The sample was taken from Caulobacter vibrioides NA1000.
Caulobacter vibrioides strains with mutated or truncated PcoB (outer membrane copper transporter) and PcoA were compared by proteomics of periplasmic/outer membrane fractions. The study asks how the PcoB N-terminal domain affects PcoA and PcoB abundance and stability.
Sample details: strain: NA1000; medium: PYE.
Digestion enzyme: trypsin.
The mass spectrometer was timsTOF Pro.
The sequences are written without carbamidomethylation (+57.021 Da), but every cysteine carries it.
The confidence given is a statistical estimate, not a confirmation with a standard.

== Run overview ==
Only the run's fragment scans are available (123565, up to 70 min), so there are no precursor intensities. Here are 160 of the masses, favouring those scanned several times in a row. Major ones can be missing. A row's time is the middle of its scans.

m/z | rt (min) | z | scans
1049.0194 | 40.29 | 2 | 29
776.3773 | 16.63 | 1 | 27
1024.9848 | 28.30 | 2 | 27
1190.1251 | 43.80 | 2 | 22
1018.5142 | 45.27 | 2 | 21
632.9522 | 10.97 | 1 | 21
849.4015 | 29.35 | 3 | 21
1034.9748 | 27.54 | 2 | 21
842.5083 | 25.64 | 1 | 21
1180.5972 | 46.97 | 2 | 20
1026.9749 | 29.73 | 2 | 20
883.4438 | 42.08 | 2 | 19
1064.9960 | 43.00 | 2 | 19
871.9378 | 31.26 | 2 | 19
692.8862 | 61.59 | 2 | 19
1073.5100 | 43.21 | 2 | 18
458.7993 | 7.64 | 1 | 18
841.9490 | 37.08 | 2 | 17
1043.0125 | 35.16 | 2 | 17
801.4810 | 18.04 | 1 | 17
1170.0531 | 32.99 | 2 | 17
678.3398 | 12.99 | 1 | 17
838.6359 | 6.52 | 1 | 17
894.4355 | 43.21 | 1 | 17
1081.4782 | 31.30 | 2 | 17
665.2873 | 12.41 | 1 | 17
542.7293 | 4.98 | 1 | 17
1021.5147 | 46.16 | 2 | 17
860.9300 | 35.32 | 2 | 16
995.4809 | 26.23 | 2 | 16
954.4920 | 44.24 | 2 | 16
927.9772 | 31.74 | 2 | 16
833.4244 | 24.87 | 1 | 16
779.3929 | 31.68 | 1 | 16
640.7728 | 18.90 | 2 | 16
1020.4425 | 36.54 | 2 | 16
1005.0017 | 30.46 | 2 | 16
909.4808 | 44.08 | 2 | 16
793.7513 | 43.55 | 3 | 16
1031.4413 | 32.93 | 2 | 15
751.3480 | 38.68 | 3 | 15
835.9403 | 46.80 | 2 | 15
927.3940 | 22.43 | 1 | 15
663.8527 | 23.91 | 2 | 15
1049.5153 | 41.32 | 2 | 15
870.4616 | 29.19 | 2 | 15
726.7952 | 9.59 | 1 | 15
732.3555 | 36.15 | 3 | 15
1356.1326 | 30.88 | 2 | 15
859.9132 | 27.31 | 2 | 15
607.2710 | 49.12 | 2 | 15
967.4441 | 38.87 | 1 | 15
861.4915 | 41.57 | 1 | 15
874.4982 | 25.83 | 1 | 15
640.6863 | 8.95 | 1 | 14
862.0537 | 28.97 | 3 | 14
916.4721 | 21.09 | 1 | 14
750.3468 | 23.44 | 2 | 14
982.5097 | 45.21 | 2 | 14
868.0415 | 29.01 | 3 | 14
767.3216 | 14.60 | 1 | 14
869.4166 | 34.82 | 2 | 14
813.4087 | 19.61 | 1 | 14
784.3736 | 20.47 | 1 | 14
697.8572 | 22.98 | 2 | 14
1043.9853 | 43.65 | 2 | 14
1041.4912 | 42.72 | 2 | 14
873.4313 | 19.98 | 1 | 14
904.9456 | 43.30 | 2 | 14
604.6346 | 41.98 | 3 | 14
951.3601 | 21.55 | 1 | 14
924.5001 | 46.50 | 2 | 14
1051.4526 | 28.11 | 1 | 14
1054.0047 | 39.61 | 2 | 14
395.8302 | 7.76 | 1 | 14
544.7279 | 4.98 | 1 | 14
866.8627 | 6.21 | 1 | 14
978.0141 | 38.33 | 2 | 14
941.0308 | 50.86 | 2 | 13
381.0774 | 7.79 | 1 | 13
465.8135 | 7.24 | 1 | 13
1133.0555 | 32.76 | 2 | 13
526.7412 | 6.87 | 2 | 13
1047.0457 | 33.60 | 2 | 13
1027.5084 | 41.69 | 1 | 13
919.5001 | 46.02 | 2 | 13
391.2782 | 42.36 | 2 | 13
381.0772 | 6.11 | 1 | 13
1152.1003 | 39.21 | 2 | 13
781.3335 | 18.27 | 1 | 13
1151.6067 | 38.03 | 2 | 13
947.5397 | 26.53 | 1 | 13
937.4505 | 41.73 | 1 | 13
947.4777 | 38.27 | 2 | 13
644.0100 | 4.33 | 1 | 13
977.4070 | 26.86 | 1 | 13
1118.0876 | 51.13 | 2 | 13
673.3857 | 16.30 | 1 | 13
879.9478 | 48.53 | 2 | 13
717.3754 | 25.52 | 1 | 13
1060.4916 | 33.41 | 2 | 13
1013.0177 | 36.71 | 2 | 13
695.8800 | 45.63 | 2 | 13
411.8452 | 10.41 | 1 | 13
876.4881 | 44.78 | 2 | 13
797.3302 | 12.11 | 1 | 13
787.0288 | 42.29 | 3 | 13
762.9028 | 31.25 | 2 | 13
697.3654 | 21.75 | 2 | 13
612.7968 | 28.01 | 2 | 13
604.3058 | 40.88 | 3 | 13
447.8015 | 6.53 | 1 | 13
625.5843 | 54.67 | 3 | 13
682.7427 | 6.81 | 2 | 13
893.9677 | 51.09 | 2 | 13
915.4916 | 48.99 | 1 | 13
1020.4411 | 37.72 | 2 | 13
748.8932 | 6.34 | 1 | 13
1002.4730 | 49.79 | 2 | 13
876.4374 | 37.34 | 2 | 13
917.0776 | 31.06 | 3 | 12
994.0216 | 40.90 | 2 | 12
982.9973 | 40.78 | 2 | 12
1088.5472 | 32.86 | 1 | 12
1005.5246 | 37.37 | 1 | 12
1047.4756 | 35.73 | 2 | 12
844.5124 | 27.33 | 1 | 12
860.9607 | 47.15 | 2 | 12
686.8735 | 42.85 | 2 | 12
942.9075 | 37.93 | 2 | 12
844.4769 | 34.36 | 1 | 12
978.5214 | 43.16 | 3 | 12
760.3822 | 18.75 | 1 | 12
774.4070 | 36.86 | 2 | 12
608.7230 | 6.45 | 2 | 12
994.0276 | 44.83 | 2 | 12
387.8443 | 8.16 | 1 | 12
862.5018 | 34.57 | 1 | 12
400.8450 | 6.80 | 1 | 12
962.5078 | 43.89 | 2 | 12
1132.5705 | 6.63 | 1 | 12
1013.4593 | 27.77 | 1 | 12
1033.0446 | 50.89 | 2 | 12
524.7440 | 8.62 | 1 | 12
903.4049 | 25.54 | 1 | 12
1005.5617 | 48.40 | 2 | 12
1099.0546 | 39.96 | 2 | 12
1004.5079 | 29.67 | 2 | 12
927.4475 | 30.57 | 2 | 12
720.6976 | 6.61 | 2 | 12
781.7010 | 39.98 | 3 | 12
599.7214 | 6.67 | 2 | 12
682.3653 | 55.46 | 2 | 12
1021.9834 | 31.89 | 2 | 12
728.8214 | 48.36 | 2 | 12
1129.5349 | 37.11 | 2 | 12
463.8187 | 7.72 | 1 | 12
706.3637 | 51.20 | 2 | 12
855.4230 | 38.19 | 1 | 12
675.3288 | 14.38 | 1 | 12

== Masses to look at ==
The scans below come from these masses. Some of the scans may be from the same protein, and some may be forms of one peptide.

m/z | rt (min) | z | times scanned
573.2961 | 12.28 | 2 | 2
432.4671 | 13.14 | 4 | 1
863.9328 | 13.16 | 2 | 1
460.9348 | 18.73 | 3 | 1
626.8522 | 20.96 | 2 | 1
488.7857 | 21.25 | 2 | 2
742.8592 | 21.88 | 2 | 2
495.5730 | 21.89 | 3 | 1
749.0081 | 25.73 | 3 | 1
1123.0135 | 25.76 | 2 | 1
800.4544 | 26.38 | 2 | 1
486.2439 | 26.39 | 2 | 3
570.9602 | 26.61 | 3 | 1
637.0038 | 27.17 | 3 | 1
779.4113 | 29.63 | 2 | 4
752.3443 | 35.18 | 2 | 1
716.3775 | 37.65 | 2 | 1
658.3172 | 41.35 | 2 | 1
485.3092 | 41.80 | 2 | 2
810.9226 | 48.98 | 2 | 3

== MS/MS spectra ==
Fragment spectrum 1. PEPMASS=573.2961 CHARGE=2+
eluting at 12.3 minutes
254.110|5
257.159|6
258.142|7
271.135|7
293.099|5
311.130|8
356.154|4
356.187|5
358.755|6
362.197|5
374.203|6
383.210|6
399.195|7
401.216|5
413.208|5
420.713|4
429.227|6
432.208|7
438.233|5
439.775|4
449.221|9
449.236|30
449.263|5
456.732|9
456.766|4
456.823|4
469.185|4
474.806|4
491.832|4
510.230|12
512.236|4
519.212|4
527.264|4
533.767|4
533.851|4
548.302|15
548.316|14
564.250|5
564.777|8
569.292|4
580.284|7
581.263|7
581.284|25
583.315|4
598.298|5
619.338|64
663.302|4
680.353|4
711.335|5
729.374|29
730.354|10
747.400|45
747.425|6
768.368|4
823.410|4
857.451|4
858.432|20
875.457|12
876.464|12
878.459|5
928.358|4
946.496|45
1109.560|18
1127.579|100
Peak assignments: 362.197 is y3+ +SQK, 449.236 is y4+ +S, 548.302 is y5+ +V, 619.338 is y6+ +A, 747.400 is y7+ +Q, 374.203 is y7++, 875.457 is y8+ +Q, 438.233 is y8++, 946.496 is y9+ +A, 399.195 is b4+, 527.264 is b5+ +Q, 598.298 is b6+ +A, 257.159 is y2-H2O+, 258.142 is y2-NH3+, 432.208 is y4-NH3+, 857.451 is y8-H2O+, 858.432 is y8-NH3+, 429.227 is y8-H2O++, 254.110 is b3-NH3+, 510.230 is b5-NH3+, 580.284 is b6-H2O+, 581.263 is b6-NH3+, 564.777 is precursor-NH3++, 876.464 is y8+ isotope
Sequence: QAAQQAVSSQK (confident, 99%)
Source protein: Outer membrane protein (CCNA_01956, A0A0H3C8M2)

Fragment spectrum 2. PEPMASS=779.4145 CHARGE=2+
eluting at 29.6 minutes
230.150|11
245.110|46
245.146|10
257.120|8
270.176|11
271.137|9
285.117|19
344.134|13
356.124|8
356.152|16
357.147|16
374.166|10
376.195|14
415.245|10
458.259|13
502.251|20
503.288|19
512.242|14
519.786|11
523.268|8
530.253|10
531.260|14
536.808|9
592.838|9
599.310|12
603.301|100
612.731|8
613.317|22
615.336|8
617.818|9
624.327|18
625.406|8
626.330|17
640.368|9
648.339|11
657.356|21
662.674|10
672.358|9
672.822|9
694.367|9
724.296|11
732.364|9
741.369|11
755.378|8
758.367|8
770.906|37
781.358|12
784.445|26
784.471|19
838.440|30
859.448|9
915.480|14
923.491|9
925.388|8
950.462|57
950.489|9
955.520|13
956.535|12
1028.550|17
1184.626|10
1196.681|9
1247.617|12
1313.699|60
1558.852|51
Peak assignments: 245.110 is y2+ +PE, 502.251 is y4+ +KE, 603.301 is y5+ +T, 915.480 is y8+ +NVV, 1028.550 is y9+ +I, 374.166 is b4+, 530.253 is b6+ +GV, 955.520 is b10+, 592.838 is b12++ +TK, 1313.699 is b13+ +E, 657.356 is b13++, 285.117 is b3-H2O+, 356.152 is b4-H2O+, 357.147 is b4-NH3+, 512.242 is b6-H2O+, 838.440 is b9-H2O+, 648.339 is b13-H2O++, 770.906 is precursor-NH3++, 230.150 is internal TK, 458.259 is internal VTKE
Sequence: NTSAGVINVVTKEPE (probable, 90%)
Source protein: TonB-dependent receptor (CCNA_03444, A0A0H3CDA5)

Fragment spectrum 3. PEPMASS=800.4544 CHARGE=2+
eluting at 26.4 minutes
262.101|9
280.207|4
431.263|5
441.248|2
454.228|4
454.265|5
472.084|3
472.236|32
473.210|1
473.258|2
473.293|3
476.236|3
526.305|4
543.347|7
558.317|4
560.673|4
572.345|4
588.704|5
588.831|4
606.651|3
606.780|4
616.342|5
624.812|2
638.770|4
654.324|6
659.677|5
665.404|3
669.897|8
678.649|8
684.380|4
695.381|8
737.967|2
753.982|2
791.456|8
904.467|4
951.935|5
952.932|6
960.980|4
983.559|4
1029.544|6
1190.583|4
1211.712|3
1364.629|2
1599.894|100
Peak assignments: none
Sequence: unidentified

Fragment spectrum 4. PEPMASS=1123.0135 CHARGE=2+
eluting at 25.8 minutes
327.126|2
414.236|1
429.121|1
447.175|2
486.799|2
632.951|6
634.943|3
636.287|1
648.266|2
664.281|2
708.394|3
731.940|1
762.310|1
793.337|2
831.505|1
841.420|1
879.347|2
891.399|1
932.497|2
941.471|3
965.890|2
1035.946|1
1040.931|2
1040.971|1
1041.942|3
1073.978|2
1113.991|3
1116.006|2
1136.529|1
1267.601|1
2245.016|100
Peak assignments: 941.471 is y8+, 1267.601 is y11+ +NPD, 664.281 is b6+, 891.399 is b9+ +GAV, 414.236 is y4-NH3+, 1136.529 is y10-NH3+, 1040.971 is b20-H2O++, 636.287 is a6+, 1113.991 is precursor-H2O++, 2245.016 is precursor+
Sequence: TCMATVGAVSNPDHMNQNLGK (possible, 60%); alternatively anything else (possible, 40%)
Source protein: Large ribosomal subunit protein uL2 (rplB, B8H4D7), if the peptide is right

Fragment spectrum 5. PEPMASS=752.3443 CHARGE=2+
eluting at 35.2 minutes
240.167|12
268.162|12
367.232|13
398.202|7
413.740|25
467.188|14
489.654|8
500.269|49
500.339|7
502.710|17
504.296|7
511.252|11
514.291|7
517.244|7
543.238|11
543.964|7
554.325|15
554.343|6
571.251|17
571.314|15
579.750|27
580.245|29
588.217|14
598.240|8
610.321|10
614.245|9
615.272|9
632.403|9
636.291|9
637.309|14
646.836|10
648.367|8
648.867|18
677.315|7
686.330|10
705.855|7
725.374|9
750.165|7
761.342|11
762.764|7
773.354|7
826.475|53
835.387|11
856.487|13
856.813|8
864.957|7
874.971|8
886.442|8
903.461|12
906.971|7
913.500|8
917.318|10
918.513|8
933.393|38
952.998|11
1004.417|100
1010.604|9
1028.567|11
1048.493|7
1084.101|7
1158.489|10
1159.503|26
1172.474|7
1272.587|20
Peak assignments: 500.269 is y5+, 571.314 is y6+ +A, 686.330 is y7+ +D, 543.238 is b5+, 761.342 is b7+ +AF, 933.393 is b9+ +GD, 467.188 is b9++, 1004.417 is b10+ +A, 502.710 is b10++, 1158.489 is b12+ +PG, 579.750 is b12++, 636.291 is b13++ +L, 677.315 is b14-NH3++, 268.162 is internal PGL, 367.232 is internal PGLV
Sequence: HGQGYAFGDAPGLVD (confident, 99%)
Source protein: Maleylpyruvate isomerase (CCNA_03683, A0A0H3CFM6)

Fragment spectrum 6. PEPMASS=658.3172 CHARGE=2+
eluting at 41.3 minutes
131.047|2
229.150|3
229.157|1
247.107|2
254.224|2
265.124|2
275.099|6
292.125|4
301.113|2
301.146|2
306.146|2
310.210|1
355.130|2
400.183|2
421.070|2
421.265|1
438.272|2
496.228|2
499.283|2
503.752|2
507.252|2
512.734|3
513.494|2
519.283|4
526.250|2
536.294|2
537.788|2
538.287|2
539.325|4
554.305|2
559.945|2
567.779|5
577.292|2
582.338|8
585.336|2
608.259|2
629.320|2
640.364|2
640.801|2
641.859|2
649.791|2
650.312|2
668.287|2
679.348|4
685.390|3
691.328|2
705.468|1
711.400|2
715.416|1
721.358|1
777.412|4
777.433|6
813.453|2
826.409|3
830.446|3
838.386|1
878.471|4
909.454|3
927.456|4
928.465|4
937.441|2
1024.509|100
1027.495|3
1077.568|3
Peak assignments: 582.338 is y4+, 826.409 is y6+ +ED, 927.456 is y7+ +T, 1024.509 is y8+ +P, 292.125 is b2+ +YQ, 909.454 is y7-H2O+, 503.752 is y8-H2O++, 567.779 is y9-H2O++, 275.099 is b2-NH3+, 928.465 is y7+ isotope
Sequence: YQPTEDLFFR (unlikely, 35%); alternatively anything else (likely, 65%)
Source protein: TonB-dependent receptor (CCNA_00338, A0A0H3C5N1), if the peptide is right

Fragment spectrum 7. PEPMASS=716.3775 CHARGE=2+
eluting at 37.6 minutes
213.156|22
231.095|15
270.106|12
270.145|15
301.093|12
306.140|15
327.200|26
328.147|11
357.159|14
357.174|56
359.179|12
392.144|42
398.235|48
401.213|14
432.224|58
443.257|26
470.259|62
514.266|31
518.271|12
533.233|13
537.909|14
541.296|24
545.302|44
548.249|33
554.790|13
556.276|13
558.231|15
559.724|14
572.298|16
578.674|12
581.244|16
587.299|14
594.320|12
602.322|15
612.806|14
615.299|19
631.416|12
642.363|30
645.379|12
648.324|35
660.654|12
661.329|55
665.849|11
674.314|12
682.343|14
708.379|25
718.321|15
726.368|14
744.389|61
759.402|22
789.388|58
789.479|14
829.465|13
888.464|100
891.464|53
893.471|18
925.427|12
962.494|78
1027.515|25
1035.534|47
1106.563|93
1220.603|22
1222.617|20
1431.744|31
Peak assignments: 443.257 is y5+, 572.298 is y6+ +E, 744.389 is y8+ +AT, 891.464 is y9+ +F, 962.494 is y10+ +A, 602.322 is y12++ +QI, 357.174 is b3+ +DLQ, 470.259 is b4+ +I, 541.296 is b5+ +A, 759.402 is b7+ +FA, 726.368 is y8-H2O+, 1431.744 is precursor+, 328.147 is internal TEP
Sequence: DLQIAFATEPGAAK (confident, 99%)
Source protein: Zinc-finger pilus regulatory protein ZitP (zitP, A0A0H3CAB7)

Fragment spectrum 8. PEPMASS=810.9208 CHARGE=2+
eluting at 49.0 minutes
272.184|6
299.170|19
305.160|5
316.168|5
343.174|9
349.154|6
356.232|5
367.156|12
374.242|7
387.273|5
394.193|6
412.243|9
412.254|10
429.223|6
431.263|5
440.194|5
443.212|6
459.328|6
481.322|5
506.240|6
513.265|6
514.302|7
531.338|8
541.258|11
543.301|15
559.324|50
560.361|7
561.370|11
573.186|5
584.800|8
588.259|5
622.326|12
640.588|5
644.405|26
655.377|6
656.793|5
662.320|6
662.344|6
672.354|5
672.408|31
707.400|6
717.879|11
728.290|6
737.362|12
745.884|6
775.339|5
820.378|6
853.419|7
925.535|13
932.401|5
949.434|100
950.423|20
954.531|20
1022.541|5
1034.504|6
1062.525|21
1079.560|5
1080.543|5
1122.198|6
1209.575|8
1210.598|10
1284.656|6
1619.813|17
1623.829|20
Peak assignments: 622.326 is y5+, 737.362 is y6+ +D, 949.434 is y8+ +PD, 1062.525 is y9+ +I, 1209.575 is y10+ +F, 299.170 is b3+ +GQL, 412.254 is b4+ +L, 559.324 is b5+ +F, 672.408 is b6+ +I, 305.160 is y2-NH3+, 932.401 is y8-NH3+, 655.377 is b6-NH3+, 374.242 is internal LLF
Sequence: GQLLFIPDDQATFR (probable, 90%)
Source protein: TonB-dependent receptor (CCNA_03444, A0A0H3CDA5)

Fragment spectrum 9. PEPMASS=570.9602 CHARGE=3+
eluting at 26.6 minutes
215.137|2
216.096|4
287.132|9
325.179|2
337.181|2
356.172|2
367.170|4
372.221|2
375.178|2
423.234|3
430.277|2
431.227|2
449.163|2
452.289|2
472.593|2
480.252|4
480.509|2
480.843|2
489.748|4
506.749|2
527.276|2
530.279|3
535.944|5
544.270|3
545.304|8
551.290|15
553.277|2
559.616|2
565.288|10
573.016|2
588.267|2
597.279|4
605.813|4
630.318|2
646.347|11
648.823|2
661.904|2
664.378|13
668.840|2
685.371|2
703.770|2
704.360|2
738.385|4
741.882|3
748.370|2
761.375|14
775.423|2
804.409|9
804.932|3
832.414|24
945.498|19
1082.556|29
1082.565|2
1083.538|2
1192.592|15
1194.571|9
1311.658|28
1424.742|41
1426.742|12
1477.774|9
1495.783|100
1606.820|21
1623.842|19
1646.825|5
Peak assignments: 430.277 is y4+, 545.304 is y5+ +D, 646.347 is y6+ +T, 761.375 is y7+ +D, 832.414 is y8+ +A, 945.498 is y9+ +L, 1082.556 is y10+ +H, 605.813 is y11++ +Q, 1311.658 is y12+ +T, 1424.742 is y13+ +I, 1495.783 is y14+ +A, 1623.842 is y15+ +Q, 216.096 is b2+ +SQ, 287.132 is b3+ +A, 1192.592 is y11-H2O+, 704.360 is y13-NH3++, 1477.774 is y14-H2O+, 1606.820 is y15-NH3+, 748.370 is b7-H2O+, 375.178 is b7-NH3++, 431.227 is b8-H2O++, 565.288 is precursor-NH3+++, 215.137 is internal IT, 367.170 is internal TQH, 480.252 is internal ITQH
Sequence: SQAITQHLADTDALAR (confident, 99%)
Source protein: Outer membrane protein (CCNA_01956, A0A0H3C8M2)

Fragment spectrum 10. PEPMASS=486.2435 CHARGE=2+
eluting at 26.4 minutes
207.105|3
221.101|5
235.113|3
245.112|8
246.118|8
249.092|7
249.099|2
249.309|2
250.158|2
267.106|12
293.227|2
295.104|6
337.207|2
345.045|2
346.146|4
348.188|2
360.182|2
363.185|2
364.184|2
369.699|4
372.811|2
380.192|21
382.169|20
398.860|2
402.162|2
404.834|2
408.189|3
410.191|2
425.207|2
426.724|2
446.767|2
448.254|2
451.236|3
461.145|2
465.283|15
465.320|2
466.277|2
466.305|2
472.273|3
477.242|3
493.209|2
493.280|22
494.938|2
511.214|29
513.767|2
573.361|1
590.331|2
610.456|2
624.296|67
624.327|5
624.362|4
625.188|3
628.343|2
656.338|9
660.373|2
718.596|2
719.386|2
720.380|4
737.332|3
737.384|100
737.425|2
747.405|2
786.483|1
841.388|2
Peak assignments: 245.112 is y2+ +PE, 382.169 is y3+ +H, 511.214 is y4+ +E, 624.296 is y5+ +L, 737.384 is y6+ +L, 348.188 is b3+ +AYL, 493.209 is y4-H2O+, 719.386 is y6-H2O+, 477.242 is precursor-H2O++, 249.099 is internal EH-H2O, 267.106 is internal EH, 380.192 is internal LEH
Sequence: AYLLEHPE (confident, 98%)
Source protein: Outer membrane protein (CCNA_01956, A0A0H3C8M2)

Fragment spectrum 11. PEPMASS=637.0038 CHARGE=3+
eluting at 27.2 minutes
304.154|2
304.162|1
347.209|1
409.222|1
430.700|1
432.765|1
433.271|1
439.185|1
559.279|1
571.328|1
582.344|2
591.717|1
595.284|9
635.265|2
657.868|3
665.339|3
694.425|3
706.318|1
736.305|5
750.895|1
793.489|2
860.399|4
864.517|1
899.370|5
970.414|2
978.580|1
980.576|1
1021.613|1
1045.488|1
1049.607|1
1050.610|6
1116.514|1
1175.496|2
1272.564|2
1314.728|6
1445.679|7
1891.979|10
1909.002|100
Peak assignments: 409.222 is y3+ +AYR, 595.284 is y5+ +GE, 860.399 is y7+ +HQ, 430.700 is y7++, 1045.488 is y9+ +NA, 1116.514 is y10+ +A, 694.425 is b6+, 793.489 is b7+ +V, 864.517 is b8+ +A, 432.765 is b8++, 978.580 is b9+ +N, 1049.607 is b10+ +A, 1314.728 is b12+ +HQ, 657.868 is b12++, 750.895 is b14++ +GE, 706.318 is y6-NH3+, 1021.613 is a10+, 1909.002 is precursor+, 433.271 is b8++ isotope
Sequence: LRPVDLVANAHQGEAYR (probable, 90%)
Source protein: Maleylpyruvate isomerase (CCNA_03683, A0A0H3CFM6)

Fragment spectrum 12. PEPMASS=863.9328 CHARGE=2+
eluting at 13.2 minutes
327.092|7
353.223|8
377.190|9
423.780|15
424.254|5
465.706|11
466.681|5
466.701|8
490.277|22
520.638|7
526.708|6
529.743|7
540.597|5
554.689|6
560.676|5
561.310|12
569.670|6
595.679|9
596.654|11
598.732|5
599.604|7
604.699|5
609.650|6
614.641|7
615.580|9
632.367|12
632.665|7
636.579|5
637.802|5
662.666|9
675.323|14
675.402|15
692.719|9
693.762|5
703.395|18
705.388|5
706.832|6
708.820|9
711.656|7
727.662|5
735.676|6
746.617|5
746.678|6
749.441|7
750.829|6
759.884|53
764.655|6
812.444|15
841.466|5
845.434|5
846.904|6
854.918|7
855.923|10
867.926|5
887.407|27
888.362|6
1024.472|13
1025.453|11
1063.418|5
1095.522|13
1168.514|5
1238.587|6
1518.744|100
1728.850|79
Peak assignments: 675.323 is y5+, 887.407 is y7+ +PD, 1024.472 is y8+ +H, 1095.522 is y9+ +A, 1518.744 is y14+, 759.884 is y14++, 377.190 is b4+, 490.277 is b5+ +I, 561.310 is b6+ +A, 703.395 is b8+ +AA, 854.918 is precursor-H2O++, 424.254 is internal PAIAA
Sequence: AHPAIAAAHPDHHPER (confident, 99%)
Source protein: Maleylpyruvate isomerase (CCNA_03683, A0A0H3CFM6)

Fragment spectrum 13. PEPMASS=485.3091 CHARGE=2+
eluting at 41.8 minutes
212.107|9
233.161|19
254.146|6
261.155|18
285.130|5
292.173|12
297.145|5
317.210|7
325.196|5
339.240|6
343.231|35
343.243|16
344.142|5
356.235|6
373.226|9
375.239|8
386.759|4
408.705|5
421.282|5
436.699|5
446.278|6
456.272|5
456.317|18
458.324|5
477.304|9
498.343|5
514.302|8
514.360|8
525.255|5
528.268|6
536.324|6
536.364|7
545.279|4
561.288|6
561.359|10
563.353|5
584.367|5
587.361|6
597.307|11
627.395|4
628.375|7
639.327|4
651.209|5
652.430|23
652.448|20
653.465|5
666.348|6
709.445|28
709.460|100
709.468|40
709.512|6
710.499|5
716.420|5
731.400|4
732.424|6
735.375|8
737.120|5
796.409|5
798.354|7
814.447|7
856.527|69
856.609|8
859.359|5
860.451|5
Peak assignments: 343.231 is y3+ +PVK, 456.317 is y4+ +L, 652.448 is y6+ +PV, 709.460 is y7+ +G, 856.527 is y8+ +F, 261.155 is b2+ +IF, 514.302 is b5+ +GPV, 627.395 is b6+ +L, 233.161 is a2+
Sequence: IFGPVLPVK (confident, 98%)
Source protein: Probable coniferyl aldehyde dehydrogenase (calB, Q9A777)

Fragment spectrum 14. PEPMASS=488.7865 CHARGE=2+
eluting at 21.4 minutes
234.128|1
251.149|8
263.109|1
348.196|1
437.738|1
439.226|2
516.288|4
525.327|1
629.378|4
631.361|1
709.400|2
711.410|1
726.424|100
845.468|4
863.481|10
Peak assignments: 516.288 is y4+, 629.378 is y5+ +L, 726.424 is y6+ +P, 863.481 is y7+ +H, 251.149 is b2+ +IH, 348.196 is b3+ +P, 709.400 is y6-NH3+, 439.226 is internal PLNN
Sequence: IHPLNNLR (confident, 99%)
Source protein: Maleylpyruvate isomerase (CCNA_03683, A0A0H3CFM6)

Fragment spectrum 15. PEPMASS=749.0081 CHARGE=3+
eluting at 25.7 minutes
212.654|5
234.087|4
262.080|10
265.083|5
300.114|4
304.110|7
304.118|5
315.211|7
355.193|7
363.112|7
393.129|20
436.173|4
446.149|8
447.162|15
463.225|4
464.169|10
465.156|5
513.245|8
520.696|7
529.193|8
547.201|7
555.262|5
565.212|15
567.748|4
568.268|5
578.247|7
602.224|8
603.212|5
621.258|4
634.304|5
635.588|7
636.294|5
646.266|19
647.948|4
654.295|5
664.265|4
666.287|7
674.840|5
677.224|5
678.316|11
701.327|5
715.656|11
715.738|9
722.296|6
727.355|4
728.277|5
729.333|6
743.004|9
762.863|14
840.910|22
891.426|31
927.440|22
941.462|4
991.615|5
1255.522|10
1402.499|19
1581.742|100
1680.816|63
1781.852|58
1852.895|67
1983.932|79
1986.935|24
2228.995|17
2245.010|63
Peak assignments: 941.462 is y8+, 634.304 is y11++ +NPD, 727.355 is y13++ +VS, 762.863 is y14++ +A, 1581.742 is y15+ +G, 1680.816 is y16+ +V, 840.910 is y16++, 1781.852 is y17+ +T, 891.426 is y17++, 1852.895 is y18+ +A, 1983.932 is y19+ +M, 393.129 is b3+ +TCM, 464.169 is b4+ +A, 565.212 is b5+ +T, 568.268 is y10-H2O++, 446.149 is b4-H2O+, 547.201 is b5-H2O+, 646.266 is b6-H2O+, 234.087 is a2+, 743.004 is precursor-H2O+++, 2245.010 is precursor+
Sequence: TCMATVGAVSNPDHMNQNLGK (probable, 90%)
Source protein: Large ribosomal subunit protein uL2 (rplB, B8H4D7)

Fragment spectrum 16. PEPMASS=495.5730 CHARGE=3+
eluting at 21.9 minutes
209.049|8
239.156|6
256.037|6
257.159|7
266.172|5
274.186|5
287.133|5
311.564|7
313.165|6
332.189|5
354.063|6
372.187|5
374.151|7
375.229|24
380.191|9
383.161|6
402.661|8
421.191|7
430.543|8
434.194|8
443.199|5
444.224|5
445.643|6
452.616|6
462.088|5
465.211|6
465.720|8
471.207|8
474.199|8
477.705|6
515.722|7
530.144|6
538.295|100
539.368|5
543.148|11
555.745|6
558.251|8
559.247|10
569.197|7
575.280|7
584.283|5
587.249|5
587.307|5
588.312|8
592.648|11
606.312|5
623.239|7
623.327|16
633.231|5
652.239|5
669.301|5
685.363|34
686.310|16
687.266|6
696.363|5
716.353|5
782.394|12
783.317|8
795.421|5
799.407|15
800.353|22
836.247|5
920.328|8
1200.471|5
Peak assignments: 274.186 is y2+ +VR, 375.229 is y3+ +T, 538.295 is y4+ +Y, 685.363 is y5+ +F, 799.407 is y6+ +N, 257.159 is b2+ +KQ, 372.187 is b3+ +D, 558.251 is b5+ +AD, 686.310 is b6+ +Q, 800.353 is b7+ +N, 555.745 is b9++ +FY, 783.317 is b7-NH3+, 465.211 is b8-H2O++
Sequence: KQDADQNFYTVR (confident, 99%)
Source protein: TonB-dependent receptor (CCNA_03444, A0A0H3CDA5)

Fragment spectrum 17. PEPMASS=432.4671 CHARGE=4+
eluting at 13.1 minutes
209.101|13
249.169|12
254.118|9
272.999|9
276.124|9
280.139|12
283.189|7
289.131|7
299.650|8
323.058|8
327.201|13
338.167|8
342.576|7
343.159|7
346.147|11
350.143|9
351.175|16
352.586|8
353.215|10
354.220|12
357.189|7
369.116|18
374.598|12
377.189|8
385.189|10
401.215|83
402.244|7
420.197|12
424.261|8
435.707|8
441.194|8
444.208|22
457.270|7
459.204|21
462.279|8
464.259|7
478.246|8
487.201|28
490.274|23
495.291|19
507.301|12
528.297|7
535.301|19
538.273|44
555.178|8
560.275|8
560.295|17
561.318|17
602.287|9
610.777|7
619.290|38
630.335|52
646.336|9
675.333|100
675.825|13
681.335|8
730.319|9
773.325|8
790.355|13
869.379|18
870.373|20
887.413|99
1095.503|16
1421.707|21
The same neutral mass as scan 12, at another charge and at about the same time. Recurring here: scan 12's b4+, b5+, b6+, y5+, y7+ and y9+.
Peak assignments: 401.215 is y3+ +PER, 538.273 is y4+ +H, 675.333 is y5+ +H, 338.167 is y5++, 790.355 is y6+ +D, 887.413 is y7+ +P, 444.208 is y7++, 1095.503 is y9+ +AH, 619.290 is y11++ +AA, 675.825 is y12++ +I, 1421.707 is y13+ +A, 209.101 is b2+ +AH, 377.189 is b4+ +PA, 490.274 is b5+ +I, 561.318 is b6+ +A, 773.325 is y6-NH3+, 870.373 is y7-NH3+, 610.777 is y11-NH3++, 462.279 is a5+, 280.139 is internal AAH, 327.201 is internal AIAA, 350.143 is internal HPD, 351.175 is internal AAAH, 353.215 is internal PAIA, 487.201 is internal HPDH, 495.291 is internal PAIAAA
Sequence: AHPAIAAAHPDHHPER (confident, 99%)
Source protein: Maleylpyruvate isomerase (CCNA_03683, A0A0H3CFM6)

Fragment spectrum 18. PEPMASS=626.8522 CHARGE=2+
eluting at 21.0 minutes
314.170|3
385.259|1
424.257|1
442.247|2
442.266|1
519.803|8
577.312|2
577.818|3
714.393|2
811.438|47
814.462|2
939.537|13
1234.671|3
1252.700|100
Peak assignments: 385.259 is y3+ +PLR, 714.393 is y7+, 811.438 is y8+ +P, 939.537 is y9+ +K, 519.803 is y10++ +V, 577.312 is y11++ +D, 314.170 is b3+ +VDV, 442.266 is b4+ +K, 424.257 is b4-H2O+, 1252.700 is precursor+, 577.818 is y11++ isotope
Sequence: VDVKPGNASPLR (confident, 99%)
Source protein: Large ribosomal subunit protein uL2 (rplB, B8H4D7)

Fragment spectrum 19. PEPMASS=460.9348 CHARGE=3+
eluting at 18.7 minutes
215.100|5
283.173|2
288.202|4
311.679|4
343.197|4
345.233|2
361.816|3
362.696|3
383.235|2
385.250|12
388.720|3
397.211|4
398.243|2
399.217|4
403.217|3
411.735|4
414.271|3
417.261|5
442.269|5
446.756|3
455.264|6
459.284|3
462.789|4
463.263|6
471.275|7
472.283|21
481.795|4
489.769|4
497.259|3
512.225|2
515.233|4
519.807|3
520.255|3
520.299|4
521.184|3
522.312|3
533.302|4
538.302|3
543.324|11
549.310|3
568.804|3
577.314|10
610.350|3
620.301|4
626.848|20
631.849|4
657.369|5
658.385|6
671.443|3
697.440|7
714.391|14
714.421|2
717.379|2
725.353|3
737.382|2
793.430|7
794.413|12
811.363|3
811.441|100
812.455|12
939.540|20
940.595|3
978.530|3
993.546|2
Relative to scan 18, the neutral mass is about 128.09 Da heavier. Recurring here: that scan's y3+, y7+, y8+, y9+, y10++ and y11++. Moved by the same mass: scan 18's b3+ to 442.269 (b4+ here).
Peak assignments: 288.202 is y2+ +LR, 385.250 is y3+ +P, 472.283 is y4+ +S, 543.324 is y5+ +A, 657.369 is y6+ +N, 714.391 is y7+ +G, 811.441 is y8+ +P, 939.540 is y9+ +K, 519.807 is y10++ +V, 577.314 is y11++ +D, 626.848 is y12++ +V, 343.197 is b3+ +KVD, 442.269 is b4+ +V, 455.264 is b9++, 793.430 is y8-H2O+, 794.413 is y8-NH3+, 568.804 is y11-NH3++, 446.756 is b9-NH3++, 978.530 is b10-H2O+, 489.769 is b10-H2O++, 538.302 is b11-H2O++, 414.271 is a4+
Sequence: KVDVKPGNASPLR (confident, 99%)
Source protein: Large ribosomal subunit protein uL2 (rplB, B8H4D7)

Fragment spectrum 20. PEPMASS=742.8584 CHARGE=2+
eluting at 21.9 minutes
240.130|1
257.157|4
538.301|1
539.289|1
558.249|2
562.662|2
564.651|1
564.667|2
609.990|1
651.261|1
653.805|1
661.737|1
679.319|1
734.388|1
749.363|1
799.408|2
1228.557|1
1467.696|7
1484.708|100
Same neutral mass as scan 16, in a different charge state and at about the same time. Shared peaks include scan 16's b2+, b5+, y4+ and y6+.
Peak assignments: 538.301 is y4+, 799.408 is y6+ +NF, 1228.557 is y10+, 257.157 is b2+ +KQ, 558.249 is b5+ +DAD, 240.130 is b2-NH3+, 1484.708 is precursor+
Sequence: KQDADQNFYTVR (probable, 90%)
Source protein: TonB-dependent receptor (CCNA_03444, A0A0H3CDA5)

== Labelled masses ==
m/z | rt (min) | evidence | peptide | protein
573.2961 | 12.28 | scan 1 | QAAQQAVSSQK | Outer membrane protein (A0A0H3C8M2)
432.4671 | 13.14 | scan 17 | AHPAIAAAHPDHHPER | Maleylpyruvate isomerase (A0A0H3CFM6)
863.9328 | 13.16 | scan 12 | AHPAIAAAHPDHHPER | Maleylpyruvate isomerase (A0A0H3CFM6)
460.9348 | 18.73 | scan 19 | KVDVKPGNASPLR | rplB
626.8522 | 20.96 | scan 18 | VDVKPGNASPLR | rplB
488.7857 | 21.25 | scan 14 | IHPLNNLR | Maleylpyruvate isomerase (A0A0H3CFM6)
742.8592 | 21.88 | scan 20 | KQDADQNFYTVR | TonB-dependent receptor (A0A0H3CDA5)
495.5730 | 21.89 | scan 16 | KQDADQNFYTVR | TonB-dependent receptor (A0A0H3CDA5)
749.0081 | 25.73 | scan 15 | TCMATVGAVSNPDHMNQNLGK | rplB
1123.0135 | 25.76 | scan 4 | TCMATVGAVSNPDHMNQNLGK (uncertain) | rplB, if the peptide is right
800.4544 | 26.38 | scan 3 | unknown | -
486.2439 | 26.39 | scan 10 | AYLLEHPE | Outer membrane protein (A0A0H3C8M2)
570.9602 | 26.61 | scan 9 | SQAITQHLADTDALAR | Outer membrane protein (A0A0H3C8M2)
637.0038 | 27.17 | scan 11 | LRPVDLVANAHQGEAYR | Maleylpyruvate isomerase (A0A0H3CFM6)
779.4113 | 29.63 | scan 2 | NTSAGVINVVTKEPE | TonB-dependent receptor (A0A0H3CDA5)
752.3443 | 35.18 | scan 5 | HGQGYAFGDAPGLVD | Maleylpyruvate isomerase (A0A0H3CFM6)
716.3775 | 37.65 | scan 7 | DLQIAFATEPGAAK | zitP
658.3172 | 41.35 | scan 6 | YQPTEDLFFR (only a guess) | TonB-dependent receptor (A0A0H3C5N1), if the peptide is right
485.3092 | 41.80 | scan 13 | IFGPVLPVK | calB
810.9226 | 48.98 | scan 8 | GQLLFIPDDQATFR | TonB-dependent receptor (A0A0H3CDA5)

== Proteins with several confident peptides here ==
- Scans 1, 9 and 10: 3 peptides of Outer membrane protein (CCNA_01956, A0A0H3C8M2). These scans cover residues 39-46, 59-69 and 191-206 of its 246 residues.
- Scans 2, 8, 16 and 20: 3 peptides of TonB-dependent receptor (CCNA_03444, A0A0H3CDA5). These scans cover residues 152-166 and 225-250 of its 837 residues.
- Scans 5, 11, 12, 14 and 17: 4 peptides of Maleylpyruvate isomerase (CCNA_03683, A0A0H3CFM6). These scans cover residues 30-46, 105-112, 149-163 and 195-210 of its 210 residues.
- Scans 15, 18 and 19: 3 peptides of Large ribosomal subunit protein uL2 (rplB, B8H4D7). These scans cover residues 121-133 and 187-207 of its 279 residues. Scan 4 may belong here too.